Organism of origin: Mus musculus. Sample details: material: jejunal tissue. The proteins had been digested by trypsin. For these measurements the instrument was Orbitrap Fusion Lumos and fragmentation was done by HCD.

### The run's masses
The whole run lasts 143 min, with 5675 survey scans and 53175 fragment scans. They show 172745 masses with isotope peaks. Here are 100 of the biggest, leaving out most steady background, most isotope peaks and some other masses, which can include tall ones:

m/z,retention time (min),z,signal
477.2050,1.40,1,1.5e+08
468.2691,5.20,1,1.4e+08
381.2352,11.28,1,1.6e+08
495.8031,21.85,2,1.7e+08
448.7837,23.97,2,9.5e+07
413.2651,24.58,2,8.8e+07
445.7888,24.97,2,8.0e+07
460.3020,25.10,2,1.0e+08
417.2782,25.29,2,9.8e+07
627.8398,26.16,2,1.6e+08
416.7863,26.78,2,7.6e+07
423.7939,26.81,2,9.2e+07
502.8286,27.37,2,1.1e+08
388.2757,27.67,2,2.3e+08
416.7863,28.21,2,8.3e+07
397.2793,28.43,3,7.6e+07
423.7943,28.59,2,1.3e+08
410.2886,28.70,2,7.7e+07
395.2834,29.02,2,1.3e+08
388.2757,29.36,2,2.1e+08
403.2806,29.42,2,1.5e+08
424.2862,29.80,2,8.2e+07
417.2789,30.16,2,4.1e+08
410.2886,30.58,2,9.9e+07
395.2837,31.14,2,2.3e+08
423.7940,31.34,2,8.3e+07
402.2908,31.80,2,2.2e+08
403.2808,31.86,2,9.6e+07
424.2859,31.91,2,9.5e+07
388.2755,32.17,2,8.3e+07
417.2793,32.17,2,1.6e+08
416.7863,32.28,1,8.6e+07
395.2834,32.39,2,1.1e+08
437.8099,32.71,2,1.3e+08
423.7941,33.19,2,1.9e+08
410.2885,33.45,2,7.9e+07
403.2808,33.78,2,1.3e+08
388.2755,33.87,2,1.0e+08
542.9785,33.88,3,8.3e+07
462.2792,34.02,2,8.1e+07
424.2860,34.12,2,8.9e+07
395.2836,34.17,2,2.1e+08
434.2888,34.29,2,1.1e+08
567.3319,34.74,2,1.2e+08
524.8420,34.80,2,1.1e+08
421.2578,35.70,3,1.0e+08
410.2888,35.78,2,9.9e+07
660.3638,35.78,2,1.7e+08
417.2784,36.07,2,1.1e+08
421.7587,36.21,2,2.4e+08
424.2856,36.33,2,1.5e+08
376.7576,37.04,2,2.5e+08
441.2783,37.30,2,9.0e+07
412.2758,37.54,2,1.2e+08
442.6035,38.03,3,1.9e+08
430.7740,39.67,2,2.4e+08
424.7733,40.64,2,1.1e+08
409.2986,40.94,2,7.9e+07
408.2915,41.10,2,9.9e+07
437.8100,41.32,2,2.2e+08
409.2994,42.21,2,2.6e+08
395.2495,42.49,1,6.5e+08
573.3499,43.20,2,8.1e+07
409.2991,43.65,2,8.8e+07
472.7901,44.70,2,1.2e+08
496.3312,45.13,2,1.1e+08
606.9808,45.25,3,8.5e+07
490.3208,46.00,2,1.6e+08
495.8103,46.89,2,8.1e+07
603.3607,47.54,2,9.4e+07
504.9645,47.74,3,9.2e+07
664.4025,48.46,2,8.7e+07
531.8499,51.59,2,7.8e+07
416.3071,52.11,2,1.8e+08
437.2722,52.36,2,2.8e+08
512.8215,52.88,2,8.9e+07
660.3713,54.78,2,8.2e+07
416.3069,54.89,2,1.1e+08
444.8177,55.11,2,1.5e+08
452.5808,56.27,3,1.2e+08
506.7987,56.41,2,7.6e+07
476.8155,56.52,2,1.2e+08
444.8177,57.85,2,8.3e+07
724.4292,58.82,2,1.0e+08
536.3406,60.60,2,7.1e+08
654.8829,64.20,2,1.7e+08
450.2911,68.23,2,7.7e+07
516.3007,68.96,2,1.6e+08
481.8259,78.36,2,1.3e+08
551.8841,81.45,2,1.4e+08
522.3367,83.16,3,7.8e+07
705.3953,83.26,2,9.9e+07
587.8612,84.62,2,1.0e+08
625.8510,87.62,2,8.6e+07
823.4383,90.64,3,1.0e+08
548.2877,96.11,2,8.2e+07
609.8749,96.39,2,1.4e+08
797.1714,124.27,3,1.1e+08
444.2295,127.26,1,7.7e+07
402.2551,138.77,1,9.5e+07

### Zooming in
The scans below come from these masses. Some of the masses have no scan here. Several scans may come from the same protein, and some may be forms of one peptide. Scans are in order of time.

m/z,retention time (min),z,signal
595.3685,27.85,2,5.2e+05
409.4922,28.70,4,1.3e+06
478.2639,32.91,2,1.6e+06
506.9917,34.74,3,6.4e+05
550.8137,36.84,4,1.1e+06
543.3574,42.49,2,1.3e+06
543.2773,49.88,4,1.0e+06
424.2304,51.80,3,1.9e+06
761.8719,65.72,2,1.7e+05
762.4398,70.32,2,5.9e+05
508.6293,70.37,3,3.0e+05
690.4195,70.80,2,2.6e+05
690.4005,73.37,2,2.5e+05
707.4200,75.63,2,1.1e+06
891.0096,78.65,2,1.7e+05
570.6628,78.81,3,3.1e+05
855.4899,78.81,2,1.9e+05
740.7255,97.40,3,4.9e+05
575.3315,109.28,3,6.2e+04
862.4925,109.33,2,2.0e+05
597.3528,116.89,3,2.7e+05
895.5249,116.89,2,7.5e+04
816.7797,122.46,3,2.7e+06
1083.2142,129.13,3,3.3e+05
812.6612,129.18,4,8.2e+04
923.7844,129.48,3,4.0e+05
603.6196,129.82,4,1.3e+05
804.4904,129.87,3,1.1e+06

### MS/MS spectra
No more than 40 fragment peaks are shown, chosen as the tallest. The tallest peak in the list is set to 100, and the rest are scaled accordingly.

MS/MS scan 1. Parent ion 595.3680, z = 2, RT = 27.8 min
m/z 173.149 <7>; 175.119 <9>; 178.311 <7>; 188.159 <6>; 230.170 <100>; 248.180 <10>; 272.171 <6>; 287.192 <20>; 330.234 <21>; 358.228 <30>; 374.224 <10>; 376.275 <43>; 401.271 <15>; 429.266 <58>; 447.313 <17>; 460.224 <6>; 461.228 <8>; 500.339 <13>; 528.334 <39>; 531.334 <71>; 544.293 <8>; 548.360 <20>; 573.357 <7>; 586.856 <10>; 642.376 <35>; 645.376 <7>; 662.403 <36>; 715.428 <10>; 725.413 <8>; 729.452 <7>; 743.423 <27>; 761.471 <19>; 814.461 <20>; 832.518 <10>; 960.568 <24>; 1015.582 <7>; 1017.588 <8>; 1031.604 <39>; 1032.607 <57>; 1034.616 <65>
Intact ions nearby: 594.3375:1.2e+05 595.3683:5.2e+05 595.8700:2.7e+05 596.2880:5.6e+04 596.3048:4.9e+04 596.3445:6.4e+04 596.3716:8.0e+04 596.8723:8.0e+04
Top hit: [TMT6plex]-GAAVNTAK[TMT6plex] - very strong
Peak labels: 230.170 -> intact tag, 287.192 -> b1+, 330.234 -> a2+, 358.228 -> b2+, 376.275 -> y1+, 401.271 -> a3+, 429.266 -> b3+, 447.313 -> y2+, 500.339 -> a4+, 528.334 -> b4+, 531.334 -> y3-NH3+, 548.360 -> y3+, 586.856 -> parent-NH3++, 642.376 -> b5+, 645.376 -> y4-NH3+, 662.403 -> y4+, 715.428 -> a6+, 725.413 -> b6-H2O+, 743.423 -> b6+, 761.471 -> y5+, 814.461 -> b7+

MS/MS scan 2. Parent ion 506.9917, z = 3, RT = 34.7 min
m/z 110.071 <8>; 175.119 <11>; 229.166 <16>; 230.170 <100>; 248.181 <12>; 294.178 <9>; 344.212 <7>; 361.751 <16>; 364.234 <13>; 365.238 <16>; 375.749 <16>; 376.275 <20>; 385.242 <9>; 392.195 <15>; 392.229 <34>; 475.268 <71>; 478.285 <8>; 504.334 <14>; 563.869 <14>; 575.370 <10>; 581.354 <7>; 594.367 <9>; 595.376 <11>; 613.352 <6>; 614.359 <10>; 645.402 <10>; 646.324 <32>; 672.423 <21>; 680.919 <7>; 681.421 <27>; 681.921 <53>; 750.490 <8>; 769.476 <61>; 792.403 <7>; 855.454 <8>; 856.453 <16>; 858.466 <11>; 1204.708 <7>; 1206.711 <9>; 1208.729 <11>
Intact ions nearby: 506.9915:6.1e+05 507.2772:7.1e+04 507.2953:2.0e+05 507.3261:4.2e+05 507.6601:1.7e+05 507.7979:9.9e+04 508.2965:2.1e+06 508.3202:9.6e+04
Top hit: [TMT6plex]-YK[TMT6plex]PPAQK[TMT6plex] - very strong
Peak labels: 230.170 -> intact tag, 365.238 -> a1+, 375.749 -> b2++, 376.275 -> y1+, 385.242 -> y5++, 504.334 -> y2+, 563.869 -> y6++, 575.370 -> y3+, 672.423 -> y4+, 750.490 -> b2+, 769.476 -> y5+

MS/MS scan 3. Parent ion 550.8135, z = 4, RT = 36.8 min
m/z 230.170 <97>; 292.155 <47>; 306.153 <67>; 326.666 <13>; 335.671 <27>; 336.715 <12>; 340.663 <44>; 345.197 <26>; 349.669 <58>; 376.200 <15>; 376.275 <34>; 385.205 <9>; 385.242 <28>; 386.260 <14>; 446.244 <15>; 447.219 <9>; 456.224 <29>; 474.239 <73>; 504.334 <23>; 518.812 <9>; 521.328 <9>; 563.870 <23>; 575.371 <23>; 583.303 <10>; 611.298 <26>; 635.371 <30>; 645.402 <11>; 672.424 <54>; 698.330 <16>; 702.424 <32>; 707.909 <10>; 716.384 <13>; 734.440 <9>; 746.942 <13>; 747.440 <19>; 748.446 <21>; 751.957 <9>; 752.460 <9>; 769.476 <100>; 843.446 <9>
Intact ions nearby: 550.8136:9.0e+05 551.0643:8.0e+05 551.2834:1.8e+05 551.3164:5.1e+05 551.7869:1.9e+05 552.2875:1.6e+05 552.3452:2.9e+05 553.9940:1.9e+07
Compared with scan 2, the neutral mass is about 681.27 Da heavier. Shared peaks include that scan's y1+, y2+, y3+, y4+, y5+, y5++ and y6++. Moved by the same mass, divided by the ion's charge: scan 2's b2++ to 716.384 (b8++ here).
Top hit: [TMT6plex]-DEHSVNYK[TMT6plex]PPAQK[TMT6plex] - very strong
Peak labels: 230.170 -> intact tag, 306.153 -> b3++, 336.715 -> y4++, 340.663 -> b4-H2O++, 345.197 -> b1+, 349.669 -> b4++, 376.275 -> y1+, 385.242 -> y5++, 446.244 -> a2+, 447.219 -> b6-H2O++, 456.224 -> b6++, 474.239 -> b2+, 504.334 -> y2+, 521.328 -> int(YK[TMT6plex]), 563.870 -> y6++, 575.371 -> y3+, 583.303 -> a3+, 611.298 -> b3+, 635.371 -> int(NYK[TMT6plex]), 645.402 -> y7++, 672.424 -> y4+, 698.330 -> b4+, 702.424 -> y8++, 716.384 -> b8++, 734.440 -> int(VNYK[TMT6plex]), 751.957 -> y9++, 752.460 -> y9++ iso1, 769.476 -> y5+

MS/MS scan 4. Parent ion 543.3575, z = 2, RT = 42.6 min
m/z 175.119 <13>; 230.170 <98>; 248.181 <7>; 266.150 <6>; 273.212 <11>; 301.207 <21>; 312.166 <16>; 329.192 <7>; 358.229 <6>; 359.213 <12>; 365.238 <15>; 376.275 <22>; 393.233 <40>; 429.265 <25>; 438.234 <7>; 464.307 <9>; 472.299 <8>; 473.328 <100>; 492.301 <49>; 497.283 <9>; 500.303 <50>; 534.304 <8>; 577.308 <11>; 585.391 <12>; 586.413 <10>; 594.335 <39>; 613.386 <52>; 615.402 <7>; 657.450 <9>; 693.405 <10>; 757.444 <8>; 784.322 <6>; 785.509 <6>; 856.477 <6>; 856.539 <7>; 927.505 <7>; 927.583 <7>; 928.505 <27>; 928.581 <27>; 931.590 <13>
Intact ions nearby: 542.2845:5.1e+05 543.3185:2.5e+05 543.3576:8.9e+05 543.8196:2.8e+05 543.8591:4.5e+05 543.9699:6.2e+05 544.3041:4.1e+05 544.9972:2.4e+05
Top hit: [TMT6plex]-GAAAIPK[TMT6plex] - moderate / [TMT6plex]-AGAAIPK[TMT6plex] - very weak
These differ by one swap of neighbours.
Peak labels under the best match: 230.170 -> intact tag, 358.229 -> b2+, 376.275 -> y1+, 429.265 -> b3+, 473.328 -> y2+, 500.303 -> b4+, 585.391 -> a5+, 586.413 -> y3+, 613.386 -> b5+, 657.450 -> y4+

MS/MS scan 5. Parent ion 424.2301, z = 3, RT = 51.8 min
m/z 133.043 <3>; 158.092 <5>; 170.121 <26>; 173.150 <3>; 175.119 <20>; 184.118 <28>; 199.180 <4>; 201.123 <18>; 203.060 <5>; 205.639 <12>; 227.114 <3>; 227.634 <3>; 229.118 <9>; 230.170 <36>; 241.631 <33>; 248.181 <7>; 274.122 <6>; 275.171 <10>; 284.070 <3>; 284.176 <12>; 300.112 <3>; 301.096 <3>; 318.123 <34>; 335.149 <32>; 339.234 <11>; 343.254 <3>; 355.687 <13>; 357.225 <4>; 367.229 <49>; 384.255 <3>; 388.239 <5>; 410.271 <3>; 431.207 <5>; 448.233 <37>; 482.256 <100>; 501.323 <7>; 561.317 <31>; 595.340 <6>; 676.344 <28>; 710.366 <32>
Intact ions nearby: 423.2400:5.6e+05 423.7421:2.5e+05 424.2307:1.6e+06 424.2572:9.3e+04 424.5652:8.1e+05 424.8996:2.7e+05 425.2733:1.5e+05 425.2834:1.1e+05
Top hit: [TMT6plex]-HDLDLIC[Carbamidomethyl]R - very strong
Peak labels: 133.043 -> imm. C(cam), 158.092 -> y1-NH3+, 175.119 -> y1+, 184.118 -> b1++, 201.123 -> int(DL-CO), 229.118 -> int(DL), 230.170 -> intact tag, 241.631 -> b2++, 274.122 -> int(IC[Carbamidomethyl]), 318.123 -> y2-NH3+, 335.149 -> y2+, 339.234 -> a1+, 355.687 -> b4++, 367.229 -> b1+, 431.207 -> y3-NH3+, 448.233 -> y3+, 482.256 -> b2+, 561.317 -> y4+, 595.340 -> b3+, 676.344 -> y5+, 710.366 -> b4+

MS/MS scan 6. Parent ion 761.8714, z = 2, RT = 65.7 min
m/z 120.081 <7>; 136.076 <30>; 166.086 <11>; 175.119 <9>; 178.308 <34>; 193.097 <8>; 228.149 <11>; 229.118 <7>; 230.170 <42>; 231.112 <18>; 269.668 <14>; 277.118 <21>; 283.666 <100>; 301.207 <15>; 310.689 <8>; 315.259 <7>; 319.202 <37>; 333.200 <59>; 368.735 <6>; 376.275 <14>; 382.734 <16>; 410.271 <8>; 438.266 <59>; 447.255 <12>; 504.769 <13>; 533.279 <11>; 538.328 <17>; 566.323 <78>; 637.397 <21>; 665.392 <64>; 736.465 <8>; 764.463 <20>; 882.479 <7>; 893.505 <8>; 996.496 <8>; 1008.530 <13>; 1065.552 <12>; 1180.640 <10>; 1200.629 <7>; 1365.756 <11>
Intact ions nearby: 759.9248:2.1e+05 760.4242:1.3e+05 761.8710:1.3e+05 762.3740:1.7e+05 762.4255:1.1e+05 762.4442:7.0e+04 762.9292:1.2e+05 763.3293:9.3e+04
Top hit: [TMT6plex]-AHQVVEDGYEF - very strong
Peak labels: 120.081 -> imm. F, 136.076 -> imm. Y, 166.086 -> y1+, 229.118 -> int(VE), 230.170 -> intact tag, 277.118 -> y2-H2O+, 301.207 -> b1+, 382.734 -> b5++, 410.271 -> a2+, 438.266 -> b2+, 447.255 -> b6++, 504.769 -> b7++, 533.279 -> b8++, 538.328 -> a3+, 566.323 -> b3+, 637.397 -> a4+, 665.392 -> b4+, 736.465 -> a5+, 764.463 -> b5+, 893.505 -> b6+, 1008.530 -> b7+, 1065.552 -> b8+

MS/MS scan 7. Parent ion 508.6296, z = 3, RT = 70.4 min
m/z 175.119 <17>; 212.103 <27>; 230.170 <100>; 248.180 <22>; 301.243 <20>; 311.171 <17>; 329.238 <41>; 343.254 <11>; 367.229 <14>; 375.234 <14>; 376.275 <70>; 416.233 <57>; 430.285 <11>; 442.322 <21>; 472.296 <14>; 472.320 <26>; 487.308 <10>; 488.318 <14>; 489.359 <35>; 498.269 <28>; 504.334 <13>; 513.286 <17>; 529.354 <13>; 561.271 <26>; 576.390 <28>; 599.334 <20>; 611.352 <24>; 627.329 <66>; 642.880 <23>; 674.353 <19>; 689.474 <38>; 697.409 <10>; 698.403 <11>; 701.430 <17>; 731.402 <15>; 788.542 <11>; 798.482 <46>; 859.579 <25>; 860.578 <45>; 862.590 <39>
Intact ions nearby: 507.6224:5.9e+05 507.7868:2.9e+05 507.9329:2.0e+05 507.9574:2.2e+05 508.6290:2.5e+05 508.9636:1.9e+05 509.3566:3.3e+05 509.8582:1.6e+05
Top hit: [TMT6plex]-ADPNVPNVIVTR - very strong
Peak labels: 175.119 -> y1+, 230.170 -> intact tag, 311.171 -> int(PNV), 375.234 -> y3+, 416.233 -> b2+, 488.318 -> y4+, 513.286 -> b3+, 599.334 -> a4+, 627.329 -> b4+, 701.430 -> y6+, 798.482 -> y7+

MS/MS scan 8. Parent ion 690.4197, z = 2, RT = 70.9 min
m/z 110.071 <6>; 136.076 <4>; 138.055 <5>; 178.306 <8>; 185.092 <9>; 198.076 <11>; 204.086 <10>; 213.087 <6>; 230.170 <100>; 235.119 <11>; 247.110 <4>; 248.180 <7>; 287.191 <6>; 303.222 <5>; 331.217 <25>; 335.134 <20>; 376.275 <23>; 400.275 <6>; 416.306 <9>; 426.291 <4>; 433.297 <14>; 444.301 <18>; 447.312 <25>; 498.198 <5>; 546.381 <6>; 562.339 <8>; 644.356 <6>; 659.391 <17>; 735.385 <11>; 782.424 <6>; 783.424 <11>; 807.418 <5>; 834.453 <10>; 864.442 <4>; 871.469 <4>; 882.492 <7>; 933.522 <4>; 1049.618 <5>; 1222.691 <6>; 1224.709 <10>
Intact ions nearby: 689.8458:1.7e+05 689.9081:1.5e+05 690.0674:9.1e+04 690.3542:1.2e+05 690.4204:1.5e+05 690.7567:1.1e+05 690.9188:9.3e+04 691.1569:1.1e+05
Top hit: [TMT6plex]-TFGAEVVAK[TMT6plex] - very strong
Peak labels: 230.170 -> intact tag, 303.222 -> a1+, 331.217 -> b1+, 376.275 -> y1+, 447.312 -> y2+, 546.381 -> y3+, 735.385 -> b5+, 834.453 -> b6+, 933.522 -> b7+, 1049.618 -> y8+

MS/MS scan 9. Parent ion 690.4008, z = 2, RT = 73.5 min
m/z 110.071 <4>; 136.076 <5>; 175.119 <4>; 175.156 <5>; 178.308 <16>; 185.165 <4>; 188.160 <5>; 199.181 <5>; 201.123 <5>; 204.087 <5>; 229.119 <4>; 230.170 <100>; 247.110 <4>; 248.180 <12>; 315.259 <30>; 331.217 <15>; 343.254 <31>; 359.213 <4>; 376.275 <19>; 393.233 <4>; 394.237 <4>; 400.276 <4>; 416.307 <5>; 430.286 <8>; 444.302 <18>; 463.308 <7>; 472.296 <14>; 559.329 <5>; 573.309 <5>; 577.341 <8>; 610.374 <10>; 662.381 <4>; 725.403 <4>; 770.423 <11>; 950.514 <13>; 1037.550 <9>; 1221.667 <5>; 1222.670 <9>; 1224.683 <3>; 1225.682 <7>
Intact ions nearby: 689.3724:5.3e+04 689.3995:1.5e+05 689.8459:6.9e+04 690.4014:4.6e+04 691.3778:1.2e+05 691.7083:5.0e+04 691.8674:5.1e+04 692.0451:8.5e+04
Top hit: [TMT6plex]-ISPQDFSK[TMT6plex] - very strong
Peak labels: 230.170 -> intact tag, 315.259 -> a1+, 343.254 -> b1+, 376.275 -> y1+, 430.286 -> b2+, 463.308 -> y2+, 610.374 -> y3+, 725.403 -> y4+, 770.423 -> b5+, 950.514 -> y6+, 1037.550 -> y7+

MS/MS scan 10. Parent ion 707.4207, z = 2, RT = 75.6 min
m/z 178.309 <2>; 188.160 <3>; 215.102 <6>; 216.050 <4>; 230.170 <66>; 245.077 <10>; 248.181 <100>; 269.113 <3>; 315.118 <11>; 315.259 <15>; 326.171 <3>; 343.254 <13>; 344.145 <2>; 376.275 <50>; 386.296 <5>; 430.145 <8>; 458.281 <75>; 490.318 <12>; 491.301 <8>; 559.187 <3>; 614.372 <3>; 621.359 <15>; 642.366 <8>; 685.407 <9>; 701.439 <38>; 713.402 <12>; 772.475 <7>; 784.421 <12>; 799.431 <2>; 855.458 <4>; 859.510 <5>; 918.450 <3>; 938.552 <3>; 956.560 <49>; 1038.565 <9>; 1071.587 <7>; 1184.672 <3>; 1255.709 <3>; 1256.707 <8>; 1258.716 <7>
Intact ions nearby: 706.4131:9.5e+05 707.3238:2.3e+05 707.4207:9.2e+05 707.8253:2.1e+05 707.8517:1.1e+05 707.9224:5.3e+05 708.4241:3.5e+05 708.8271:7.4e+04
Top hit: [TMT6plex]-IDPSAPLDK[TMT6plex] - very strong
Peak labels: 230.170 -> intact tag, 315.259 -> a1+, 326.171 -> int(PLD), 343.254 -> b1+, 376.275 -> y1+, 458.281 -> b2+, 491.301 -> y2+, 614.372 -> a4+, 642.366 -> b4+, 685.407 -> a5+, 701.439 -> y4+, 713.402 -> b5+, 772.475 -> y5+, 859.510 -> y6+, 938.552 -> y7-H2O+, 956.560 -> y7+, 1038.565 -> b8+, 1071.587 -> y8+

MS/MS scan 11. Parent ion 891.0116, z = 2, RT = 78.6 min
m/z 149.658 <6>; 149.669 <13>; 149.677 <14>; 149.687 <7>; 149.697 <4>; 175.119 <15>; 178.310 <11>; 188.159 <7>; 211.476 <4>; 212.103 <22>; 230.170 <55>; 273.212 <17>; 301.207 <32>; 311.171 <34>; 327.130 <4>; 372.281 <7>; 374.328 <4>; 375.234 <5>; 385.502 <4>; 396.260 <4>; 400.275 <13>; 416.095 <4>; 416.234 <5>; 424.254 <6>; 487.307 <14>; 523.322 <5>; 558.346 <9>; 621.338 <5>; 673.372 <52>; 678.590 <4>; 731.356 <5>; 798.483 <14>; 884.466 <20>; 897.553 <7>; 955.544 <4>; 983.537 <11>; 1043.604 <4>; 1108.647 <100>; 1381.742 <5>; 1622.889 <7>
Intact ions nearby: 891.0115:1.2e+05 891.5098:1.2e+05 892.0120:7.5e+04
Compared with scan 7, the neutral mass is about 257.14 Da heavier. The peaks in common include scan 7's y1+, y3+ and y7+. Shifted by that mass: that scan's b2+ to 673.372 (b5+ here), b4+ to 884.466 (b7+ here).
Top hit: [TMT6plex]-AVSADPNVPNVIVTR - very strong
Peak labels: 175.119 -> y1+, 212.103 -> int(PN), 230.170 -> intact tag, 273.212 -> a1+, 301.207 -> b1+, 311.171 -> int(PNV), 327.130 -> int(DPN), 372.281 -> a2+, 375.234 -> y3+, 400.275 -> b2+, 424.254 -> int(PNVI), 487.307 -> b3+, 523.322 -> int(PNVIV), 558.346 -> b4+, 621.338 -> int(PNVPNV), 673.372 -> b5+, 798.483 -> y7+, 884.466 -> b7+, 897.553 -> y8+, 955.544 -> a8+, 983.537 -> b8+, 1108.647 -> y10+, 1381.742 -> y13+

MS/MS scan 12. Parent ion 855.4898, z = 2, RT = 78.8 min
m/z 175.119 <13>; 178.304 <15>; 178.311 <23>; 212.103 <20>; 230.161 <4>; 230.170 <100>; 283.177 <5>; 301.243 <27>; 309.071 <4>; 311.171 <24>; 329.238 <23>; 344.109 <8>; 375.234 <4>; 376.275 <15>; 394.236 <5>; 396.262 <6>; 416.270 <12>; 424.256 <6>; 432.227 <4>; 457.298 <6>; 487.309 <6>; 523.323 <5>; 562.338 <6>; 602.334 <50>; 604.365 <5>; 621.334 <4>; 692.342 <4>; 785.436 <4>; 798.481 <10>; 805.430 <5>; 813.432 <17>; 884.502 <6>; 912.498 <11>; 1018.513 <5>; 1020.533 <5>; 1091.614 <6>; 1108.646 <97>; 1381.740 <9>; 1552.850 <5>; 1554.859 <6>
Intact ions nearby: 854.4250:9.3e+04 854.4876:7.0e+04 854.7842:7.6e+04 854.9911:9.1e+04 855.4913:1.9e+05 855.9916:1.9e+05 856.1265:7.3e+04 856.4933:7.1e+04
Compared with scan 11, the neutral mass is about 71.04 Da lighter. The peaks in common include that scan's y1+, y3+, y7+, y10+ and y13+. Shifted by that mass: scan 11's b2+ to 329.238 (b1+ here), b3+ to 416.270 (b2+ here), b4+ to 487.309 (b3+ here), b5+ to 602.334 (b4+ here), b7+ to 813.432 (b6+ here).
Top hit: [TMT6plex]-VSADPNVPNVIVTR - very strong
Peak labels: 175.119 -> y1+, 212.103 -> int(PN), 230.170 -> intact tag, 301.243 -> a1+, 311.171 -> int(PNV), 329.238 -> b1+, 375.234 -> y3+, 416.270 -> b2+, 424.256 -> int(PNVI), 487.309 -> b3+, 523.323 -> int(PNVIV), 602.334 -> b4+, 621.334 -> int(PNVPNV), 785.436 -> a6+, 798.481 -> y7+, 813.432 -> b6+, 884.502 -> a7+, 912.498 -> b7+, 1091.614 -> y10-NH3+, 1108.646 -> y10+, 1381.740 -> y13+

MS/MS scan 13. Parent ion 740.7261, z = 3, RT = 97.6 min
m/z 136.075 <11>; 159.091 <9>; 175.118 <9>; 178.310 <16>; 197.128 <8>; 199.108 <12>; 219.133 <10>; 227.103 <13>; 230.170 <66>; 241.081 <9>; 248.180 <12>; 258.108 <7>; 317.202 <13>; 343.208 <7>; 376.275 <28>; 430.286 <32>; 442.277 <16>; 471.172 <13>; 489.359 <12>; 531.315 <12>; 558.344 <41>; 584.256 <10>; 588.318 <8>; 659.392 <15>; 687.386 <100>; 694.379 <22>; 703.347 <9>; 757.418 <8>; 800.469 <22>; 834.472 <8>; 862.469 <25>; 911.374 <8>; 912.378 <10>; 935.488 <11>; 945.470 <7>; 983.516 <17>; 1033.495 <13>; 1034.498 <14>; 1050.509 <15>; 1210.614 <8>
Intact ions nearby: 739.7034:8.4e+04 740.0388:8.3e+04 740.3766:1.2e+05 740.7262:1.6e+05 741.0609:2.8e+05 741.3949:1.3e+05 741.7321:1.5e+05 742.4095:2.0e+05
Top hit: [TMT6plex]-SIQEIQELDK[TMT6plex]DDESL - very strong
Peak labels: 219.133 -> y2+, 230.170 -> intact tag, 317.202 -> b1+, 430.286 -> b2+, 558.344 -> b3+, 588.318 -> int(DK[TMT6plex]D), 659.392 -> a4+, 687.386 -> b4+, 703.347 -> int(DK[TMT6plex]DD), 800.469 -> b5+, 935.488 -> y6+, 1033.495 -> y7-NH3+, 1034.498 -> y7-NH3+ iso1, 1050.509 -> y7+

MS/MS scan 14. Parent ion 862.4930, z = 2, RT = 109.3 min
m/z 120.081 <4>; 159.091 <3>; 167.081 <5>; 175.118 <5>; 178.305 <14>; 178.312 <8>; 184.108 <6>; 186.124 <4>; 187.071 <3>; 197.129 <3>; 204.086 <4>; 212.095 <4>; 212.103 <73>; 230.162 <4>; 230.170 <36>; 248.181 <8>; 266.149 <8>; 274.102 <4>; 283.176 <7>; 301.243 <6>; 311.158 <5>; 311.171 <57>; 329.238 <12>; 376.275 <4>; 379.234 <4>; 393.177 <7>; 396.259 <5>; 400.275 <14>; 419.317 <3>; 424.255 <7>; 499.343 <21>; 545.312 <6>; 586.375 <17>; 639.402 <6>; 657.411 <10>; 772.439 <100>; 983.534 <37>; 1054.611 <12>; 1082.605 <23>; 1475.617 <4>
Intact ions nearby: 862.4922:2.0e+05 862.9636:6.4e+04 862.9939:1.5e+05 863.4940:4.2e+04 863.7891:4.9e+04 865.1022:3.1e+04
Top hit: [TMT6plex]-VAVSADPNVPNVIVT - very strong
Peak labels: 184.108 -> int(PN-CO), 187.071 -> int(AD), 197.129 -> int(VP), 212.103 -> int(PN), 230.170 -> intact tag, 274.102 -> int(SAD), 301.243 -> a1+, 311.171 -> int(PNV), 329.238 -> b1+, 400.275 -> b2+, 424.255 -> int(PNVI), 499.343 -> b3+, 586.375 -> b4+, 639.402 -> b5-H2O+, 657.411 -> b5+, 772.439 -> b6+, 983.534 -> b8+, 1054.611 -> a9+, 1082.605 -> b9+

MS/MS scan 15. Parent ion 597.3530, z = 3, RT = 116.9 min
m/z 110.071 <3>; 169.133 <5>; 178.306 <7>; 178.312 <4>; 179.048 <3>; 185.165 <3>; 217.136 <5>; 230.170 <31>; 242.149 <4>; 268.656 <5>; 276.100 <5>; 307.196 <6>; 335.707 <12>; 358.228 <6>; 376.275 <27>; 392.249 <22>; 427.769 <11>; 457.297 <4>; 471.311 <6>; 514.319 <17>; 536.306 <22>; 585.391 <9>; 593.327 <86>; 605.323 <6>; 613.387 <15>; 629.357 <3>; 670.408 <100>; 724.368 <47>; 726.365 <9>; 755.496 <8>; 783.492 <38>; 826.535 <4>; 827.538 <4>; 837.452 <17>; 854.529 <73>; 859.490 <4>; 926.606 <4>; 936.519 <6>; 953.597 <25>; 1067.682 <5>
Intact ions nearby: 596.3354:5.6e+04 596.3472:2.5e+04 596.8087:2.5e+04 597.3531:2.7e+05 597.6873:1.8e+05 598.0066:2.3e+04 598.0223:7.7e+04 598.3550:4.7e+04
Top hit: [TMT6plex]-GLGGVGLAVIMGC[Carbamidomethyl]K[TMT6plex] - very strong
Peak labels: 230.170 -> intact tag, 242.149 -> int(GLA), 268.656 -> y2++, 376.275 -> y1+, 457.297 -> b3+, 514.319 -> b4+, 536.306 -> y2+, 585.391 -> a5+, 593.327 -> y3+, 613.387 -> b5+, 670.408 -> b6+, 724.368 -> y4+, 755.496 -> a7+, 783.492 -> b7+, 826.535 -> a8+, 837.452 -> y5+, 854.529 -> b8+, 936.519 -> y6+, 953.597 -> b9+

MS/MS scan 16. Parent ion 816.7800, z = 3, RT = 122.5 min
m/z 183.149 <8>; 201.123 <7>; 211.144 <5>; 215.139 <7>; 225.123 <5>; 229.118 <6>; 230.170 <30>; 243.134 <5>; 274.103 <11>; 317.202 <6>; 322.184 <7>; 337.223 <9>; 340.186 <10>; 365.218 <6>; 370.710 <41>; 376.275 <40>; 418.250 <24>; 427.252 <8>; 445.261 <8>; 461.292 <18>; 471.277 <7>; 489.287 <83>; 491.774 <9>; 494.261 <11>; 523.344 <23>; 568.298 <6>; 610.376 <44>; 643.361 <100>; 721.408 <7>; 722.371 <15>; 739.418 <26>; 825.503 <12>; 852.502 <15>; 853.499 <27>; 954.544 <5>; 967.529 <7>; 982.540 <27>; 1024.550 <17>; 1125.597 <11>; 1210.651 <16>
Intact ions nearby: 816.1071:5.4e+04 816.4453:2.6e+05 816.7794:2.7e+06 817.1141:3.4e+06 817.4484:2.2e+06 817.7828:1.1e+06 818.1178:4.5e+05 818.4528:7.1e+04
Top hit: [TMT6plex]-STAPGPLELDLTGDLESFK[TMT6plex] - very strong
Peak labels: 183.149 -> int(PL-CO), 201.123 -> int(LD-CO), 211.144 -> int(PL), 215.139 -> int(LT), 225.123 -> int(LE-H2O), 229.118 -> int(LD), 230.170 -> intact tag, 243.134 -> int(LE), 274.103 -> int(TGD), 317.202 -> b1+, 340.186 -> int(PLE), 365.218 -> int(PGPL), 376.275 -> y1+, 418.250 -> b2+, 461.292 -> a3+, 471.277 -> b3-H2O+, 489.287 -> b3+, 494.261 -> int(PGPLE), 523.344 -> y2+, 568.298 -> int(PLELD), 610.376 -> y3+, 643.361 -> b5+, 721.408 -> y4-H2O+, 739.418 -> y4+, 825.503 -> a7+, 852.502 -> y5+, 853.499 -> b7+, 954.544 -> a8+, 967.529 -> y6+, 982.540 -> b8+, 1024.550 -> y7+, 1125.597 -> y8+, 1210.651 -> b10+

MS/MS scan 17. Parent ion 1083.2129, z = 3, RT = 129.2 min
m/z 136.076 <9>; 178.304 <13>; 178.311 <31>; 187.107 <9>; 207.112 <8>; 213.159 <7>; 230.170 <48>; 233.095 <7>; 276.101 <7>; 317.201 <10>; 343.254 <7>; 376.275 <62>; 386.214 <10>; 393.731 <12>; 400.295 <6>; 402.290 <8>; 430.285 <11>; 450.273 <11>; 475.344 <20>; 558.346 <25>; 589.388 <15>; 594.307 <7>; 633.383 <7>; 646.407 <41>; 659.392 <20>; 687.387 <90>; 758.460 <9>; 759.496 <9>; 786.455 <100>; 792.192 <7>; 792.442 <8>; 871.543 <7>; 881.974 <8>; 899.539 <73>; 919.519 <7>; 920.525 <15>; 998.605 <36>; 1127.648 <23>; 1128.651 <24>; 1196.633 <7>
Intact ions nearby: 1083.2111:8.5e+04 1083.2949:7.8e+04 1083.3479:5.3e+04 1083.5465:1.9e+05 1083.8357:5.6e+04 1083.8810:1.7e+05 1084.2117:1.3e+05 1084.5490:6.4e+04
Top hit: [TMT6plex]-SIQEVLVEMTDGGVDYSFEC[Carbamidomethyl]IGNVK[TMT6plex] - very strong
Peak labels: 136.076 -> imm. Y, 213.159 -> int(VL), 230.170 -> intact tag, 233.095 -> int(MT), 317.201 -> b1+, 376.275 -> y1+, 402.290 -> a2+, 430.285 -> b2+, 475.344 -> y2+, 558.346 -> b3+, 589.388 -> y3+, 646.407 -> y4+, 659.392 -> a4+, 687.387 -> b4+, 758.460 -> a5+, 759.496 -> y5+, 786.455 -> b5+, 871.543 -> a6+, 899.539 -> b6+, 919.519 -> y6+, 998.605 -> b7+, 1127.648 -> b8+, 1128.651 -> b8+ iso1

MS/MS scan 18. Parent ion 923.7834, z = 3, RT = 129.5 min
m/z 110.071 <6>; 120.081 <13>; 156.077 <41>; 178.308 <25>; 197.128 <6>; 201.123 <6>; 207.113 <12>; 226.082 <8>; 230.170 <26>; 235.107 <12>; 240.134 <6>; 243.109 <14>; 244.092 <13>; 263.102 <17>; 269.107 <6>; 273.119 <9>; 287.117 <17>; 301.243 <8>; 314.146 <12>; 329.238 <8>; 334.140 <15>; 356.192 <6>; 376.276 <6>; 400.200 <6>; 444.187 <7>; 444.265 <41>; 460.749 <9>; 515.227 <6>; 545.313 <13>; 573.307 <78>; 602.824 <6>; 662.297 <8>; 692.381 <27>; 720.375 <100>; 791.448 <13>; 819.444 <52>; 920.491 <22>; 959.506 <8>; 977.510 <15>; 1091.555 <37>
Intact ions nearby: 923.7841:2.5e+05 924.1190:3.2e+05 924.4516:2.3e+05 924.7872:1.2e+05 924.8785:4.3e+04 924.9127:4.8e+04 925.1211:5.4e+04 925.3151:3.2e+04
Top hit: [TMT6plex]-VDEFVTGNLSFDQINQAFDLMH - very strong
Peak labels: 110.071 -> imm. H, 120.081 -> imm. F, 156.077 -> y1+, 201.123 -> int(VT), 207.113 -> int(SF-CO), 230.170 -> intact tag, 235.107 -> int(SF), 243.109 -> int(NQ), 244.092 -> int(DQ), 263.102 -> int(FD), 269.107 -> y2-H2O+, 273.119 -> int(TGN), 287.117 -> y2+, 301.243 -> a1+, 314.146 -> int(NQA), 329.238 -> b1+, 334.140 -> int(AFD), 356.192 -> int(QIN), 400.200 -> y3+, 444.265 -> b2+, 515.227 -> y4+, 545.313 -> a3+, 573.307 -> b3+, 662.297 -> y5+, 692.381 -> a4+, 720.375 -> b4+, 791.448 -> a5+, 819.444 -> b5+, 920.491 -> b6+, 959.506 -> b7-H2O+, 977.510 -> b7+, 1091.555 -> b8+

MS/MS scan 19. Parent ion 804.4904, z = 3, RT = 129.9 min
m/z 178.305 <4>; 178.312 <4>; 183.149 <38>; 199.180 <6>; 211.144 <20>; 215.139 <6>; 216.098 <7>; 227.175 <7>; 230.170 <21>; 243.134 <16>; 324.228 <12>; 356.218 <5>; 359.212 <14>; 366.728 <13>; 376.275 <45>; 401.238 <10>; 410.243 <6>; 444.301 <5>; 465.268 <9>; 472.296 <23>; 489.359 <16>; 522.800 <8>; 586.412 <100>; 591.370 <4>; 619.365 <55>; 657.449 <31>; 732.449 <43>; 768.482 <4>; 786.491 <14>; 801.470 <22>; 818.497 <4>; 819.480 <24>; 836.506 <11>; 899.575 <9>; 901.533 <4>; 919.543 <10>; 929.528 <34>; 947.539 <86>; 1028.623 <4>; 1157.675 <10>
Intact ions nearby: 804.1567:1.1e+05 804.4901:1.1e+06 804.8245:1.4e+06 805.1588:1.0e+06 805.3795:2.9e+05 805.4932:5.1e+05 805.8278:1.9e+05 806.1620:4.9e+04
Top hit: [TMT6plex]-EIFLSQPILLELEAPLK[TMT6plex] - very strong
Peak labels: 183.149 -> int(PI-CO), 199.180 -> int(IL-CO), 211.144 -> int(PI), 215.139 -> int(LE-CO), 216.098 -> int(SQ), 227.175 -> int(IL), 230.170 -> intact tag, 243.134 -> int(LE), 324.228 -> int(PIL), 356.218 -> int(LLE), 359.212 -> b1+, 376.275 -> y1+, 444.301 -> a2+, 472.296 -> b2+, 489.359 -> y2+, 586.412 -> y3+, 591.370 -> a3+, 619.365 -> b3+, 657.449 -> y4+, 732.449 -> b4+, 768.482 -> y5-H2O+, 786.491 -> y5+, 801.470 -> b5-H2O+, 819.480 -> b5+, 899.575 -> y6+, 919.543 -> a6+, 929.528 -> b6-H2O+, 947.539 -> b6+, 1028.623 -> y7+, 1157.675 -> b8+

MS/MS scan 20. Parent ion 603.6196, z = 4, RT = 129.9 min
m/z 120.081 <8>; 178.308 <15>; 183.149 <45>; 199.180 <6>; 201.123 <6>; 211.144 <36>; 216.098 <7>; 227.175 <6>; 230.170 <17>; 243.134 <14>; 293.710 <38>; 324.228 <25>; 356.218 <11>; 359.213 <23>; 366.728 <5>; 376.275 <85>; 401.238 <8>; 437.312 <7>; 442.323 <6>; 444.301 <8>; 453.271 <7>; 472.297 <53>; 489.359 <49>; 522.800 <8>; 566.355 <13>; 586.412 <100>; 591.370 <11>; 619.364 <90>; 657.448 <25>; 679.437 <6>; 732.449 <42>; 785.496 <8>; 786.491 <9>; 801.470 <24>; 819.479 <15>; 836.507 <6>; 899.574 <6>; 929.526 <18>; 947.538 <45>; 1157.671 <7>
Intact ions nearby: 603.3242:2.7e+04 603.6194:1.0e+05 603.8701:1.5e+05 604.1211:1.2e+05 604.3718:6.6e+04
Same neutral mass as scan 19, at another charge and at about the same time. The peaks in common include scan 19's b6+, b8+, y1+, y2+, y3+, y4+, y5+ and y6+.
Top hit: [TMT6plex]-EIFLSQPILLELEAPLK[TMT6plex] - very strong
Peak labels: 120.081 -> imm. F, 183.149 -> int(PI-CO), 199.180 -> int(IL-CO), 201.123 -> int(LS), 211.144 -> int(PI), 216.098 -> int(SQ), 227.175 -> int(IL), 230.170 -> intact tag, 243.134 -> int(LE), 293.710 -> y3++, 324.228 -> int(PIL), 356.218 -> int(LLE), 359.213 -> b1+, 376.275 -> y1+, 437.312 -> int(PILL), 444.301 -> a2+, 472.297 -> b2+, 489.359 -> y2+, 566.355 -> int(PILLE), 586.412 -> y3+, 591.370 -> a3+, 619.364 -> b3+, 657.448 -> y4+, 679.437 -> int(PILLEL), 732.449 -> b4+, 786.491 -> y5+, 801.470 -> b5-H2O+, 819.479 -> b5+, 899.574 -> y6+, 929.526 -> b6-H2O+, 947.538 -> b6+, 1157.671 -> b8+

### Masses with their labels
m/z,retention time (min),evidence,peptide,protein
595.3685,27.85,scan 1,[TMT6plex]-GAAVNTAK[TMT6plex],Adh5
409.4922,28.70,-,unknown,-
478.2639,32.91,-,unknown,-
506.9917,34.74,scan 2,[TMT6plex]-YK[TMT6plex]PPAQK[TMT6plex],Arhgdia
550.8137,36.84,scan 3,[TMT6plex]-DEHSVNYK[TMT6plex]PPAQK[TMT6plex],Arhgdia
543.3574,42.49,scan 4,[TMT6plex]-GAAAIPK[TMT6plex] (uncertain),"Ccdc30, if the peptide is right"
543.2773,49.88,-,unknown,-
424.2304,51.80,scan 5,[TMT6plex]-HDLDLIC[Carbamidomethyl]R,Ppp1ca (or a close relative)
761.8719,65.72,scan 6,[TMT6plex]-AHQVVEDGYEF,Ppp1ca (or a close relative)
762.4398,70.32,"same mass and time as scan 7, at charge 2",[TMT6plex]-ADPNVPNVIVTR,Arhgdia
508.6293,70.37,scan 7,[TMT6plex]-ADPNVPNVIVTR,Arhgdia
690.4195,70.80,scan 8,[TMT6plex]-TFGAEVVAK[TMT6plex],Ppp1ca (or a close relative)
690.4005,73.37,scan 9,[TMT6plex]-ISPQDFSK[TMT6plex],Adh5
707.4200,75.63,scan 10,[TMT6plex]-IDPSAPLDK[TMT6plex],Adh5
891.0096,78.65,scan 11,[TMT6plex]-AVSADPNVPNVIVTR,Arhgdia
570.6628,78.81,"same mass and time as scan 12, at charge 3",[TMT6plex]-VSADPNVPNVIVTR,Arhgdia
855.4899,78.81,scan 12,[TMT6plex]-VSADPNVPNVIVTR,Arhgdia
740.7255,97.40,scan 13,[TMT6plex]-SIQEIQELDK[TMT6plex]DDESL,Arhgdia
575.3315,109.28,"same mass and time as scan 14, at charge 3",[TMT6plex]-VAVSADPNVPNVIVT,Arhgdia
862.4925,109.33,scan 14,[TMT6plex]-VAVSADPNVPNVIVT,Arhgdia
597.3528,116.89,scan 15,[TMT6plex]-GLGGVGLAVIMGC[Carbamidomethyl]K[TMT6plex],Adh5
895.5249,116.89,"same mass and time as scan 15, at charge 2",[TMT6plex]-GLGGVGLAVIMGC[Carbamidomethyl]K[TMT6plex],Adh5
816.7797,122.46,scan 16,[TMT6plex]-STAPGPLELDLTGDLESFK[TMT6plex],Arhgdia
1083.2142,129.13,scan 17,[TMT6plex]-SIQEVLVEMTDGGVDYSFEC[Carbamidomethyl]IGNVK[TMT6plex],Adh5
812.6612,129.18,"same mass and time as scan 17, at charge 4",[TMT6plex]-SIQEVLVEMTDGGVDYSFEC[Carbamidomethyl]IGNVK[TMT6plex],Adh5
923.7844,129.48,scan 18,[TMT6plex]-VDEFVTGNLSFDQINQAFDLMH,Adh5
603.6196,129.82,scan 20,[TMT6plex]-EIFLSQPILLELEAPLK[TMT6plex],Ppp1ca (or a close relative)
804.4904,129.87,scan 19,[TMT6plex]-EIFLSQPILLELEAPLK[TMT6plex],Ppp1ca (or a close relative)

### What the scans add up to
- Scans 1, 9, 10, 15, 17 and 18: 6 peptides of Alcohol dehydrogenase class-3 (Adh5, P28474). These scans cover residues 160-168, 181-188, 199-212, 241-273 and 342-363 of its 374 residues.
- Scans 2, 3, 7, 11, 12, 13, 14 and 16: 8 peptides of Rho GDP-dissociation inhibitor 1 (Arhgdia, Q99PT1). These scans cover residues 21-48, 59-74 and 80-98 of its 204 residues.
- Scans 5, 6, 8, 19 and 20: 4 peptides of Serine/threonine-protein phosphatase PP1-alpha catalytic subunit (Ppp1ca, P62137). These scans cover residues 44-60, 226-234 and 239-257 of its 330 residues. Each could also come from a close relative.